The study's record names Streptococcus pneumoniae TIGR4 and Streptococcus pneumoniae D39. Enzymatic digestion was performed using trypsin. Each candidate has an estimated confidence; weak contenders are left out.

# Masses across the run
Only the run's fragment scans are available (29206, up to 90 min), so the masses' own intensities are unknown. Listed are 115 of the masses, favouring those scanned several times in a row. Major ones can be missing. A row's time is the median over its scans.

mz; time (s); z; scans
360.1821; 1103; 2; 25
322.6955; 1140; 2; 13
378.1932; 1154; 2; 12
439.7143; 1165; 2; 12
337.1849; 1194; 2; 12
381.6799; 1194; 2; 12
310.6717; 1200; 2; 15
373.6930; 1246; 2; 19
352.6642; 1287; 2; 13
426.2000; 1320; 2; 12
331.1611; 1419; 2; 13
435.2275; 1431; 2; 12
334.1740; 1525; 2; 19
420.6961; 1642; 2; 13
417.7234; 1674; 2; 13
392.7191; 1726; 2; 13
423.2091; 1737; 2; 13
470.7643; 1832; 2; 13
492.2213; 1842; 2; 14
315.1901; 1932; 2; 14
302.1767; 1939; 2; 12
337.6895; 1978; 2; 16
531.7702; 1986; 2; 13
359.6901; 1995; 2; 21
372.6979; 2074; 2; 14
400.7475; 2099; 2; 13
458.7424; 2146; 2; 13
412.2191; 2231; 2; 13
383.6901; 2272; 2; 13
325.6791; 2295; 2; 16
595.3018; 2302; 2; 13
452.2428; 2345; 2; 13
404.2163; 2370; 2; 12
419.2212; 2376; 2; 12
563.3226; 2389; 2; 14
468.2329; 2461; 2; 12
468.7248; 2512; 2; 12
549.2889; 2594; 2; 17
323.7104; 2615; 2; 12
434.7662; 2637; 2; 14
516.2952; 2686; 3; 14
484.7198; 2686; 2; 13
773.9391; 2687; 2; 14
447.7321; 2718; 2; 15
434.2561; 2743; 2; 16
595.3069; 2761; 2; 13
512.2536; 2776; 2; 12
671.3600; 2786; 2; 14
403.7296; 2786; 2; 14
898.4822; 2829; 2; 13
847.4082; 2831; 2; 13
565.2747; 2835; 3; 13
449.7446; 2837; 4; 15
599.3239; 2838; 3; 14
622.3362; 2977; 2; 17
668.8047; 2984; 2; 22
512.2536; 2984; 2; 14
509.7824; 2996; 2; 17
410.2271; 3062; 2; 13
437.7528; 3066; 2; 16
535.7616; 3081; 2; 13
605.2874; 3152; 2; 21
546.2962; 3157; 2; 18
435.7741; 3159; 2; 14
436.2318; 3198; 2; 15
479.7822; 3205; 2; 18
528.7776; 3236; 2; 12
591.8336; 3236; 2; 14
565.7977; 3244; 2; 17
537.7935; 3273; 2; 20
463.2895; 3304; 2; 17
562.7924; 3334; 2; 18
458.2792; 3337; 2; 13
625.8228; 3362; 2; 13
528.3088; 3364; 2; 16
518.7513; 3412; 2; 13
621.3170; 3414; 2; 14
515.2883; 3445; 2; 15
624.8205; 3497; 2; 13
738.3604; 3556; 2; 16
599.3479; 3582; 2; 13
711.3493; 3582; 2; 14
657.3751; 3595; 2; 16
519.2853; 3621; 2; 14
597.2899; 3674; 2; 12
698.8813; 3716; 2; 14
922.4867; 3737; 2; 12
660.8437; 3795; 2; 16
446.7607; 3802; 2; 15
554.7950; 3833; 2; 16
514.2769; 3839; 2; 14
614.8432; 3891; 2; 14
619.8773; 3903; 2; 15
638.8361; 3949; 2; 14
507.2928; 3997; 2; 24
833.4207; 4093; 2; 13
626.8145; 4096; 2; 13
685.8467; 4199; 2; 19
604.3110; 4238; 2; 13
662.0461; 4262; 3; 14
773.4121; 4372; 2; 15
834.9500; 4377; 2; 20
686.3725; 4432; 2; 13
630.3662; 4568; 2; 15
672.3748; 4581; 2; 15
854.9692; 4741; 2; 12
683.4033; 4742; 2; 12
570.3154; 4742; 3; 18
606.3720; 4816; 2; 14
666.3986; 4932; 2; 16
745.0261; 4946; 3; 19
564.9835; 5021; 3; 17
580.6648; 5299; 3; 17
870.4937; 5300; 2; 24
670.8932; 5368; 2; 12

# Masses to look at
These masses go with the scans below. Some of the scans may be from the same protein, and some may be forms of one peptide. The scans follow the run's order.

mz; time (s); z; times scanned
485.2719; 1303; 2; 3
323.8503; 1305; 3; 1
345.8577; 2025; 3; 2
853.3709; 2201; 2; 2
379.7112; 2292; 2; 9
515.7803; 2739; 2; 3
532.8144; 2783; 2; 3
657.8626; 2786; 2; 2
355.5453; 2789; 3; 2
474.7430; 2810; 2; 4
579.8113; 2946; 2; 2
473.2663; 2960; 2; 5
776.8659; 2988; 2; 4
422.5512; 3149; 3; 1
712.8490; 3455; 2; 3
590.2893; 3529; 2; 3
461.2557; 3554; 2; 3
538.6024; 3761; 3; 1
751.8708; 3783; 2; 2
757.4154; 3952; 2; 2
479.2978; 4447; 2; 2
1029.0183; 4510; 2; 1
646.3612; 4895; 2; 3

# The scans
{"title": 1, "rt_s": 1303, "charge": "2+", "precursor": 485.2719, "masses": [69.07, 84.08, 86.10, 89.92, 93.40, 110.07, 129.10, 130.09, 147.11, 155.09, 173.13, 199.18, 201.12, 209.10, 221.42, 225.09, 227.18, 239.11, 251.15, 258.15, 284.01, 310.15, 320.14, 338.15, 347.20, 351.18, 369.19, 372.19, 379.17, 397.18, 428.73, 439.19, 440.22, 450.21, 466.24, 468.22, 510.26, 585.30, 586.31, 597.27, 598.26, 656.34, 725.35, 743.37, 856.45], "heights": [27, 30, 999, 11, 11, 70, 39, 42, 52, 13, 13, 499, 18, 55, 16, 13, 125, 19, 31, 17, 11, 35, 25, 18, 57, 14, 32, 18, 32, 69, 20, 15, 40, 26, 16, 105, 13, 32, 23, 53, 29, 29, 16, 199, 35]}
Best match: ILSATHAEK, very strong, 99%
Ion assignments: 84.08 immonium K-NH3, 86.10 immonium L/I, 110.07 immonium H, 129.10 y1-H2O+, 130.09 y1-NH3+, 147.11 y1+, 199.18 a2+, 201.12 int(LS), 209.10 int(HA), 227.18 b2+, 239.11 int(TH), 258.15 y2-H2O+, 310.15 int(ATH), 320.14 int(HAE-H2O), 338.15 int(HAE), 347.20 y3+, 372.19 y7++, 397.18 int(SATH), 428.73 y8++, 466.24 y4-H2O+, 585.30 y5+, 656.34 y6+, 725.35 y7-H2O+, 743.37 y7+, 856.45 y8+

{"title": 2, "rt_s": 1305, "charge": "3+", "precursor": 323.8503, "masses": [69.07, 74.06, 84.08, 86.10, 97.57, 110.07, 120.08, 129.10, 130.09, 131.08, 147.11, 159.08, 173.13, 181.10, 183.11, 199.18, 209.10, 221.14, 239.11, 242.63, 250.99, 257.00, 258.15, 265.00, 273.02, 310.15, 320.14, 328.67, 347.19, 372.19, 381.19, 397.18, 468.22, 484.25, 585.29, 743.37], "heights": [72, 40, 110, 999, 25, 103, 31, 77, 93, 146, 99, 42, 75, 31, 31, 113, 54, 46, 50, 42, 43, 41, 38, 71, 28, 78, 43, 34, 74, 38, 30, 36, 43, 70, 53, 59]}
The same neutral mass as scan 1, in a different charge state and at about the same time. The peaks in common include that scan's y1+, y3+, y5+, y7+ and y7++.
Best match: ILSATHAEK, very strong, 99%
Ion assignments: 74.06 y1++, 84.08 immonium K-NH3, 86.10 immonium L/I, 110.07 immonium H, 129.10 y1-H2O+, 130.09 y1-NH3+, 131.08 int(SA-CO), 147.11 y1+, 159.08 int(SA), 199.18 a2+, 209.10 int(HA), 239.11 int(TH), 242.63 y4++, 258.15 y2-H2O+, 310.15 int(ATH), 328.67 y6++, 347.19 y3+, 372.19 y7++, 381.19 int(ATHA), 397.18 int(SATH), 484.25 y4+, 585.29 y5+, 743.37 y7+

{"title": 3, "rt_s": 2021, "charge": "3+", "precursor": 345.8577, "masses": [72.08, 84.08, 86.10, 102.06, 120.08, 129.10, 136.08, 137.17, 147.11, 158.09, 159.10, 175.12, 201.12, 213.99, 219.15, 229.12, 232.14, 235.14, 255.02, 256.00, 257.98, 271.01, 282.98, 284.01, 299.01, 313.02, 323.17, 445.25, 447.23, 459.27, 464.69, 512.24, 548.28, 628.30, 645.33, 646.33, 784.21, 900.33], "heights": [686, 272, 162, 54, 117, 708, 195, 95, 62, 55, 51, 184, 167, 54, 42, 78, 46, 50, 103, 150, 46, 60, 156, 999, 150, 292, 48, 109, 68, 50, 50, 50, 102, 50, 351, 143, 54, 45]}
Best match: VYKPTTNGR, very strong, 99%
Ion assignments: 72.08 immonium V, 84.08 immonium K-NH3, 136.08 immonium Y, 158.09 y1-NH3+, 175.12 y1+, 232.14 y2+, 235.14 a2+, 323.17 y6++, 447.23 y4+, 548.28 y5+, 628.30 y6-NH3+, 645.33 y6+

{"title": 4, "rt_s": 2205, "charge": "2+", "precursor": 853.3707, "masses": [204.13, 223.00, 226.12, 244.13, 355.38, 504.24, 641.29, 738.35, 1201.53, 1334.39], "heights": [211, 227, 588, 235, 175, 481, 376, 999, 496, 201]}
Best match: GSVM(+15.99)NPNDHPHGGGEGK, strong, 90%
Ion assignments: 204.13 y2+, 226.12 b3-H2O+, 244.13 b3+, 504.24 y6+, 738.35 y8+, 1201.53 y12+

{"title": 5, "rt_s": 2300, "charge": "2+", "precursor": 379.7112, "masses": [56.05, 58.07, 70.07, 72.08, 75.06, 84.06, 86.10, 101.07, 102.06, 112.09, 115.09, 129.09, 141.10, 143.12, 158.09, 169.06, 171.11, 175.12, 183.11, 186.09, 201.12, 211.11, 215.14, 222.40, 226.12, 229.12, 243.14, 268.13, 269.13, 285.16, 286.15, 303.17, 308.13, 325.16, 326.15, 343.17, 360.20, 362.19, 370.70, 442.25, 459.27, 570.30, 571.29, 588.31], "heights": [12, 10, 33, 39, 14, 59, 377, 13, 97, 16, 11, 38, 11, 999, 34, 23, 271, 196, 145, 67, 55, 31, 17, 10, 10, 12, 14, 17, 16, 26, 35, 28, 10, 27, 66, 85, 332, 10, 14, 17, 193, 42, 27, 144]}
Best match: GLEVGQR, very strong, 99%
Ion assignments: 72.08 immonium V, 86.10 immonium L/I, 101.07 immonium Q, 102.06 immonium E, 112.09 immonium R-NH3, 143.12 a2+, 158.09 y1-NH3+, 171.11 b2+, 175.12 y1+, 186.09 int(GQ), 215.14 int(LE-CO), 243.14 int(LE), 285.16 int(VGQ), 286.15 y2-NH3+, 303.17 y2+, 343.17 y3-NH3+, 360.20 y3+, 370.70 parent-H2O++, 459.27 y4+, 570.30 y5-H2O+, 571.29 y5-NH3+, 588.31 y5+

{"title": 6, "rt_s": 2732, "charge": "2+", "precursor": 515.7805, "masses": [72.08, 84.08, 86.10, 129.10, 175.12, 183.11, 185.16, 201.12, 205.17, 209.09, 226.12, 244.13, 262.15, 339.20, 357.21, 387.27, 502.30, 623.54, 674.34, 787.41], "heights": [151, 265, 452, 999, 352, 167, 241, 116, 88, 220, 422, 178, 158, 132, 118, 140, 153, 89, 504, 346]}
Best match: DKLGDDVIR, very strong, 99%
Ion assignments: 72.08 immonium V, 84.08 immonium K-NH3, 86.10 immonium L/I, 175.12 y1+, 226.12 b2-H2O+, 244.13 b2+, 339.20 b3-H2O+, 357.21 b3+, 387.27 y3+, 502.30 y4+, 674.34 y6+

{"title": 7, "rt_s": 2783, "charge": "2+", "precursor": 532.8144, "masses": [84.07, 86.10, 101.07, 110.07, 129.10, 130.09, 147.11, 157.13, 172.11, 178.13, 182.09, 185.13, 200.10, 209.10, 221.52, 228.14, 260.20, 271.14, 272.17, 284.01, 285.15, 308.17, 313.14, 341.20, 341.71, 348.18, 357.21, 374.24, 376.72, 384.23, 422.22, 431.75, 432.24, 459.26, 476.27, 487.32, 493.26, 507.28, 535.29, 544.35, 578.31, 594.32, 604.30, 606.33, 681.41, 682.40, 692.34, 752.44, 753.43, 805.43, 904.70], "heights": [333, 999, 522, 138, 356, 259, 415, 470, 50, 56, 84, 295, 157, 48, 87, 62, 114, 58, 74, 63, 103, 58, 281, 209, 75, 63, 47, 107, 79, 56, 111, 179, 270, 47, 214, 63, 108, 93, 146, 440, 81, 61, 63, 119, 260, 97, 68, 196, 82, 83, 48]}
Best match: LAQAHGLNLK, very strong, 99%
Ion assignments: 86.10 immonium L/I, 101.07 immonium Q, 110.07 immonium H, 129.10 y1-H2O+, 130.09 y1-NH3+, 147.11 y1+, 157.13 a2+, 172.11 int(AQ-CO), 185.13 b2+, 200.10 int(AQ), 209.10 int(AH), 228.14 int(LN), 260.20 y2+, 285.15 int(GLN), 308.17 int(HGL), 341.20 y6++, 357.21 y3-NH3+, 374.24 y3+, 376.72 y7++, 384.23 b4+, 422.22 int(HGLN), 432.24 y8-NH3++, 476.27 y9++, 487.32 y4+, 544.35 y5+, 578.31 b6+, 681.41 y6+, 752.44 y7+, 805.43 b8+

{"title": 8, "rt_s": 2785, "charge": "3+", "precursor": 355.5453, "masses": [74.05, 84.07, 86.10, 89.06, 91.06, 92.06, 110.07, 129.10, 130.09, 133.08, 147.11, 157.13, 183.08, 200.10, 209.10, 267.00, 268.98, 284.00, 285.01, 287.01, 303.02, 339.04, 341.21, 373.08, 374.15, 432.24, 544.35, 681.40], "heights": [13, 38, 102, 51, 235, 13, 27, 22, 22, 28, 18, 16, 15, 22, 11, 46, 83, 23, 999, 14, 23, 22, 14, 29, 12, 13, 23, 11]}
Same neutral mass as scan 7, in a different charge state and at about the same time. Recurring here: that scan's y1+, y5+, y6+ and y6++.
Best match: LAQAHGLNLK, strong, 90%
Ion assignments: 86.10 immonium L/I, 110.07 immonium H, 129.10 y1-H2O+, 130.09 y1-NH3+, 147.11 y1+, 157.13 a2+, 341.21 y6++, 432.24 y8-NH3++, 544.35 y5+, 681.40 y6+

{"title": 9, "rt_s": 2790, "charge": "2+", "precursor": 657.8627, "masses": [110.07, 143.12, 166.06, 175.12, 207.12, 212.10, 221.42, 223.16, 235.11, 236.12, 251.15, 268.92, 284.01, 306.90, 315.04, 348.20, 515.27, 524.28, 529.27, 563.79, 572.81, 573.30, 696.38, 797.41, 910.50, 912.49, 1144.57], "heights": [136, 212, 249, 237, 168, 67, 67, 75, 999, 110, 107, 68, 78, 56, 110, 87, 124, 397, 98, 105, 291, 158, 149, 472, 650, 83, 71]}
Best match: AVPHLTTEYKR, very strong, 99%
Ion assignments: 110.07 immonium H, 143.12 a2+, 175.12 y1+, 251.15 int(HL), 348.20 int(PHL), 515.27 y8-H2O++, 524.28 y8++, 572.81 y9++, 696.38 y5+, 797.41 y6+, 910.50 y7+

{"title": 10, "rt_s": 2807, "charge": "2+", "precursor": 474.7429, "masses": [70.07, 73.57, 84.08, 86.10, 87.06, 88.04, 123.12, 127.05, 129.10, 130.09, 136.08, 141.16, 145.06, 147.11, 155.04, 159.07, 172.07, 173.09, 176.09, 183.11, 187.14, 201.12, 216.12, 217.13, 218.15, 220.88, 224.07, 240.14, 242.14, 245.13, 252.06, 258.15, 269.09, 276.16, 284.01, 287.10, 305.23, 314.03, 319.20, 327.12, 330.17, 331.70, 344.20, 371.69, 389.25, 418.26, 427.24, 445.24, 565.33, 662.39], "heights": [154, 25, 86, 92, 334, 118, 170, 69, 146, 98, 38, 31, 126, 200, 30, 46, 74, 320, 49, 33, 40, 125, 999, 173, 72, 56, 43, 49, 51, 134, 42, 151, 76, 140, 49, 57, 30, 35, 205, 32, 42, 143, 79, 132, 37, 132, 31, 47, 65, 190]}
Best match: DGNPFVTAK, very strong, 99%
Ion assignments: 70.07 immonium P, 84.08 immonium K-NH3, 87.06 immonium N, 88.04 a1+, 129.10 y1-H2O+, 130.09 y1-NH3+, 145.06 a2+, 147.11 y1+, 155.04 b2-H2O+, 201.12 y2-NH3+, 218.15 y2+, 269.09 b3-H2O+, 287.10 b3+, 319.20 y3+, 331.70 y6++, 344.20 int(PFV), 418.26 y4+, 565.33 y5+, 662.39 y6+

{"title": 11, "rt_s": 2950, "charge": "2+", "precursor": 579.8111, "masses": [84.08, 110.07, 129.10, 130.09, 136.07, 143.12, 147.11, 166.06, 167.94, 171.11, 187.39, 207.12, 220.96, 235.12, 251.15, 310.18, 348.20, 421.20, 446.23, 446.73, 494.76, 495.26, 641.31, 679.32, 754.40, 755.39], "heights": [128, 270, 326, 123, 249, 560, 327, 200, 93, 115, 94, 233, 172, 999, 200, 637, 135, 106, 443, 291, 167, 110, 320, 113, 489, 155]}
Compared with scan 9, the neutral mass is about 156.10 Da lighter. Moved by the same mass, divided by the ion's charge: that scan's y6+ to 641.31 (y5+ here), y7+ to 754.40 (y6+ here), y8++ to 446.23 (y7++ here), y9++ to 494.76 (y8++ here).
Best match: AVPHLTTEYK, very strong, 99%
Ion assignments: 84.08 immonium K-NH3, 110.07 immonium H, 129.10 y1-H2O+, 130.09 y1-NH3+, 136.07 immonium Y, 143.12 a2+, 147.11 y1+, 171.11 b2+, 207.12 int(PH-CO), 235.12 int(PH), 251.15 int(HL), 310.18 y2+, 446.23 y7++, 494.76 y8++, 641.31 y5+, 754.40 y6+

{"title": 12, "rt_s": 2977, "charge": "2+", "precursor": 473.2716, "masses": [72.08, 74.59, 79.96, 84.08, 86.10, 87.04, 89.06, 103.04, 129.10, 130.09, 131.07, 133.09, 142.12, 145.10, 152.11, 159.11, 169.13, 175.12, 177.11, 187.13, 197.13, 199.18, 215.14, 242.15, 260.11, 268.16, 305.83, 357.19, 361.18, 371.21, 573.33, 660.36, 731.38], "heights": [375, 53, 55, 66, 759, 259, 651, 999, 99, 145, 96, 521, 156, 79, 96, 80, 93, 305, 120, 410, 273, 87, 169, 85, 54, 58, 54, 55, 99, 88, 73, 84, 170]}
Best match: LTASVIADR, very strong, 99%
Ion assignments: 72.08 immonium V, 86.10 immonium L/I, 175.12 y1+, 197.13 b2-H2O+, 215.14 b2+, 268.16 b3-H2O+, 361.18 y3+, 573.33 y5+, 660.36 y6+

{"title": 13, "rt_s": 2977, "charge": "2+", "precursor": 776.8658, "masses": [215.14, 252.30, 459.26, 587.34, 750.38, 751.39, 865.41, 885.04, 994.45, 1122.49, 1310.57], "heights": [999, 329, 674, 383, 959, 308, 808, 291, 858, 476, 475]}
Best match: ELSTQEDYQGLNR, strong, 90%
Ion assignments: 215.14 a2+, 459.26 y4+, 750.38 y6+, 865.41 y7+, 994.45 y8+, 1122.49 y9+, 1310.57 y11+

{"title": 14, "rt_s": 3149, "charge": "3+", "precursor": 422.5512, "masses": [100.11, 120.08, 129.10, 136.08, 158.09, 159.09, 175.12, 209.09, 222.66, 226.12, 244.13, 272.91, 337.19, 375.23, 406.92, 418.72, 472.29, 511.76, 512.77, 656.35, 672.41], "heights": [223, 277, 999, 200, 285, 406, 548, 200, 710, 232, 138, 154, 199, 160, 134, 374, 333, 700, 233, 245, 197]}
Best match: DKWYNDLRR, very strong, 99%
Ion assignments: 136.08 immonium Y, 158.09 y1-NH3+, 159.09 immonium W, 175.12 y1+, 222.66 y3++, 226.12 b2-H2O+, 244.13 b2+, 337.19 y5++, 418.72 y6++, 511.76 y7++, 656.35 y5-NH3+

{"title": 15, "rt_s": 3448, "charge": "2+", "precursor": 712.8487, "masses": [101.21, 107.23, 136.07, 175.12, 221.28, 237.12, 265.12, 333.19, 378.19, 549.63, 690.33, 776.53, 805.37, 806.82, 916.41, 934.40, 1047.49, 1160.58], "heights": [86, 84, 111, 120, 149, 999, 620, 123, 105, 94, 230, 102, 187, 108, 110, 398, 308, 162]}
Best match: TYLIEDEEVGTR, very strong, 99%
Ion assignments: 136.07 immonium Y, 175.12 y1+, 237.12 a2+, 265.12 b2+, 333.19 y3+, 690.33 y6+, 805.37 y7+, 916.41 y8-H2O+, 934.40 y8+, 1047.49 y9+, 1160.58 y10+

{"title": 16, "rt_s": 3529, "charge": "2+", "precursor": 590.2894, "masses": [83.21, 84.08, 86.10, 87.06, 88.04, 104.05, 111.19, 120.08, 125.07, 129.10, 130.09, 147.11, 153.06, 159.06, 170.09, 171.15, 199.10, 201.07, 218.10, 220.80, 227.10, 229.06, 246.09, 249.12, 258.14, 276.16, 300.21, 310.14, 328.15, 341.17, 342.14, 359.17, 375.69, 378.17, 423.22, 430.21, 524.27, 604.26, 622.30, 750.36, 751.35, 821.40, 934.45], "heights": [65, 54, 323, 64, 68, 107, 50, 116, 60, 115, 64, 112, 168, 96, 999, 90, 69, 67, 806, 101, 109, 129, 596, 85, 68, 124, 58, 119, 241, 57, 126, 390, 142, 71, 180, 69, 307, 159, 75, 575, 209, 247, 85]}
Best match: NMLAPETFEK, very strong, 99%
Ion assignments: 84.08 immonium K-NH3, 86.10 immonium L/I, 87.06 a1+, 104.05 immonium M, 120.08 immonium F, 129.10 y1-H2O+, 130.09 y1-NH3+, 147.11 y1+, 218.10 a2+, 227.10 int(PE), 229.06 b2-NH3+, 246.09 b2+, 249.12 int(TF), 258.14 y2-H2O+, 276.16 y2+, 310.14 int(PET-H2O), 328.15 int(PET), 341.17 b3-H2O+, 342.14 b3-NH3+, 359.17 b3+, 375.69 y6++, 378.17 int(ETF), 423.22 y3+, 430.21 b4+, 524.27 y4+, 604.26 int(PETFE), 750.36 y6+, 821.40 y7+

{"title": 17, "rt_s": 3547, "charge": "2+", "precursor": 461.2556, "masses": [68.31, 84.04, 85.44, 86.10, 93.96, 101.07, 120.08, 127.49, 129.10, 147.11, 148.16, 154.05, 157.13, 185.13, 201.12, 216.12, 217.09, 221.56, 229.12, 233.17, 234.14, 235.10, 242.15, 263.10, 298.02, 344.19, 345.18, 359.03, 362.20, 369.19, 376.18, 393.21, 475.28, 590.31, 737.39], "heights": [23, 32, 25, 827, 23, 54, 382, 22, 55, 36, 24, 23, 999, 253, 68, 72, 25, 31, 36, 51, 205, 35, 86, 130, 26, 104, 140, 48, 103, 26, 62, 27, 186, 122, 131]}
Best match: ALFDIQSK, very strong, 99%
Ion assignments: 84.04 immonium Q-NH3, 86.10 immonium L/I, 101.07 immonium Q, 120.08 immonium F, 129.10 y1-H2O+, 147.11 y1+, 157.13 a2+, 185.13 b2+, 201.12 int(DI-CO), 229.12 int(DI), 234.14 y2+, 242.15 int(IQ), 263.10 int(FD), 344.19 y3-H2O+, 345.18 y3-NH3+, 362.20 y3+, 369.19 y6++, 376.18 int(LFD), 475.28 y4+, 590.31 y5+, 737.39 y6+

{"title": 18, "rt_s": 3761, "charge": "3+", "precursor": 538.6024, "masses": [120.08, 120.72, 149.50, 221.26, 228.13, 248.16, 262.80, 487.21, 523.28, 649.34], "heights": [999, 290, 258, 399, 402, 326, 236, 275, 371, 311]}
Best match: TNTDRVEQFFQTK, strong, 90%
Ion assignments: 120.08 immonium F, 248.16 y2+, 523.28 y4+, 649.34 y10++

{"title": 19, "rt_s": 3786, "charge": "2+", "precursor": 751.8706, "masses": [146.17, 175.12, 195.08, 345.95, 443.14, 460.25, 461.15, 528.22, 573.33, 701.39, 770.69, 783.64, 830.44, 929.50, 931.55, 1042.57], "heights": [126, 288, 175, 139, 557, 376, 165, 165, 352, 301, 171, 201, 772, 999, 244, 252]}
Best match: ETDDIVEQIGVER, very strong, 99%
Ion assignments: 175.12 y1+, 443.14 b4-H2O+, 460.25 y4+, 461.15 b4+, 573.33 y5+, 701.39 y6+, 830.44 y7+, 929.50 y8+, 1042.57 y9+

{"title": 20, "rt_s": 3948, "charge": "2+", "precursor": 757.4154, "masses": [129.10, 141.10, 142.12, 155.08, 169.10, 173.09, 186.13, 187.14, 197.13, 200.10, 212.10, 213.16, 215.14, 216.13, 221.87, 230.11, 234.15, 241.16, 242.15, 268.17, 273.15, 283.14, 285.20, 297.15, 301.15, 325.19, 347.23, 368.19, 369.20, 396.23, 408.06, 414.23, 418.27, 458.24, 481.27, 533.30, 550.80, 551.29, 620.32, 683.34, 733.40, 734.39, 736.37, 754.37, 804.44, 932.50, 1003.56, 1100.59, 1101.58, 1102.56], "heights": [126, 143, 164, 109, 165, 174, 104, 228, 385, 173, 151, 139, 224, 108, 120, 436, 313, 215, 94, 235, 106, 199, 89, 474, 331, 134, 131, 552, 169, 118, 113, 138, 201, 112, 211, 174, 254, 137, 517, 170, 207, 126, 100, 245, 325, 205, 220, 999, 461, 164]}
Best match: LTAGAPAQAISDAISK, very strong, 99%
Ion assignments: 129.10 y1-H2O+, 141.10 int(AP-CO), 169.10 int(AP), 187.14 a2+, 197.13 b2-H2O+, 200.10 int(AQ), 212.10 int(TAG-H2O), 215.14 b2+, 216.13 y2-H2O+, 230.11 int(TAG), 234.15 y2+, 268.17 b3-H2O+, 297.15 int(PAQ), 301.15 int(TAGA), 325.19 b4-H2O+, 347.23 y3+, 368.19 int(APAQ), 396.23 b5-H2O+, 414.23 b5+, 418.27 y4+, 458.24 y9-NH3++, 533.30 y5+, 550.80 y11++, 620.32 y6+, 733.40 y7+, 804.44 y8+, 932.50 y9+, 1003.56 y10+, 1100.59 y11+

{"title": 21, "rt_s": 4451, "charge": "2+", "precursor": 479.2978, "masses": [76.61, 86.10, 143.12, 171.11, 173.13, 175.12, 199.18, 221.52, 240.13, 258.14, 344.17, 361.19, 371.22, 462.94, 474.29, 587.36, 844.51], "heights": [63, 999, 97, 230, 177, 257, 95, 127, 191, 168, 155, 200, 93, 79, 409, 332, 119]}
Best match: LGSLIIWR, very strong, 99%
Ion assignments: 86.10 immonium L/I, 143.12 a2+, 171.11 b2+, 175.12 y1+, 240.13 b3-H2O+, 258.14 b3+, 344.17 y2-NH3+, 361.19 y2+, 474.29 y3+, 587.36 y4+, 844.51 y7+

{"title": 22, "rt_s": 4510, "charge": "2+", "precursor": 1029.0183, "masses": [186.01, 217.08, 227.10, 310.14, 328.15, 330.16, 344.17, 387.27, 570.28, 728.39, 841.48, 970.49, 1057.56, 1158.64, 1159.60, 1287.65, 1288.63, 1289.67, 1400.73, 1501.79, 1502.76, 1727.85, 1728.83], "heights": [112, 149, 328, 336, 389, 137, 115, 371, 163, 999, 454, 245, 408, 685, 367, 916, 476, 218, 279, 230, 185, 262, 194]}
Best match: TDLPETIETSELPEDVIR, very strong, 99%
Ion assignments: 217.08 b2+, 227.10 int(PE), 310.14 int(PET-H2O), 328.15 int(PET), 330.16 b3+, 387.27 y3+, 570.28 int(PETIE), 728.39 y6+, 841.48 y7+, 1057.56 y9+, 1287.65 y11+, 1400.73 y12+, 1501.79 y13+, 1727.85 y15+

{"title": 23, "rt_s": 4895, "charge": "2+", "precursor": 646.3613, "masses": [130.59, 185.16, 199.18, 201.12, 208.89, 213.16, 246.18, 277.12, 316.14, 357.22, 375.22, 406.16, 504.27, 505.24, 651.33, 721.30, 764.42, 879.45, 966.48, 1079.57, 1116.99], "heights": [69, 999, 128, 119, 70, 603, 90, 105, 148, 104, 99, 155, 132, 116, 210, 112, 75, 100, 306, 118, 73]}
Best match: VLISDIFEEVK, very strong, 99%
Ion assignments: 185.16 a2+, 201.12 int(IS), 213.16 b2+, 246.18 y2+, 277.12 int(FE), 357.22 y3-H2O+, 375.22 y3+, 406.16 int(FEE), 504.27 y4+, 651.33 y5+, 764.42 y6+, 879.45 y7+, 966.48 y8+, 1079.57 y9+

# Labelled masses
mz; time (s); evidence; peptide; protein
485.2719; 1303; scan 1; ILSATHAEK; ppc
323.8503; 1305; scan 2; ILSATHAEK; ppc
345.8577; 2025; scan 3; VYKPTTNGR; rplB
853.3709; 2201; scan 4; GSVM(+15.99)NPNDHPHGGGEGK; rplB
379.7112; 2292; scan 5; GLEVGQR; rplB
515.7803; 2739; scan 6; DKLGDDVIR; ppc
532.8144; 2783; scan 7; LAQAHGLNLK; ppc
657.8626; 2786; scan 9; AVPHLTTEYKR; ppc
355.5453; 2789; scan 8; LAQAHGLNLK; ppc
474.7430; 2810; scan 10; DGNPFVTAK; ppc
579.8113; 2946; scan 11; AVPHLTTEYK; ppc
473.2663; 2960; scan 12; LTASVIADR; codY
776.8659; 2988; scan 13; ELSTQEDYQGLNR; ppc
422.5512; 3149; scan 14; DKWYNDLRR; ppc
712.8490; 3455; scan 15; TYLIEDEEVGTR; ppc
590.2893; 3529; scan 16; NMLAPETFEK; ppc
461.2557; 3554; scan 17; ALFDIQSK; ppc
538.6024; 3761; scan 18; TNTDRVEQFFQTK; codY
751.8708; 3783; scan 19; ETDDIVEQIGVER; mnmE
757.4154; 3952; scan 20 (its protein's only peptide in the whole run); LTAGAPAQAISDAISK; Isochorismatase family protein (A0A0H2ZP64) (rests on one peptide)
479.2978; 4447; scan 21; LGSLIIWR; codY
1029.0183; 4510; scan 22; TDLPETIETSELPEDVIR; a variant or close relative of mnmE
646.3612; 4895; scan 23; VLISDIFEEVK; codY

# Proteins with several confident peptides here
- Scans 1, 2, 6, 7, 8, 9, 10, 11, 13, 14, 15, 16 and 17: 11 peptides of Phosphoenolpyruvate carboxylase (ppc, Q97QX6). These scans cover residues 32-41, 47-59, 172-180, 216-236, 252-260, 323-330, 336-347, 443-451 and 470-478 of its 898 residues.
- Scans 3, 4 and 5: 3 peptides of Large ribosomal subunit protein uL2 (rplB, Q04MN3). These scans cover residues 5-13, 109-115 and 222-238 of its 277 residues.
- Scans 12, 18, 21 and 23: 4 peptides of Global transcriptional regulator CodY (codY, Q97PM1). These scans cover residues 61-73, 127-134, 205-213 and 248-258 of its 262 residues.
- Scans 19 and 22: 2 peptides of tRNA modification GTPase MnmE (mnmE, Q04KR8) or of its close relatives.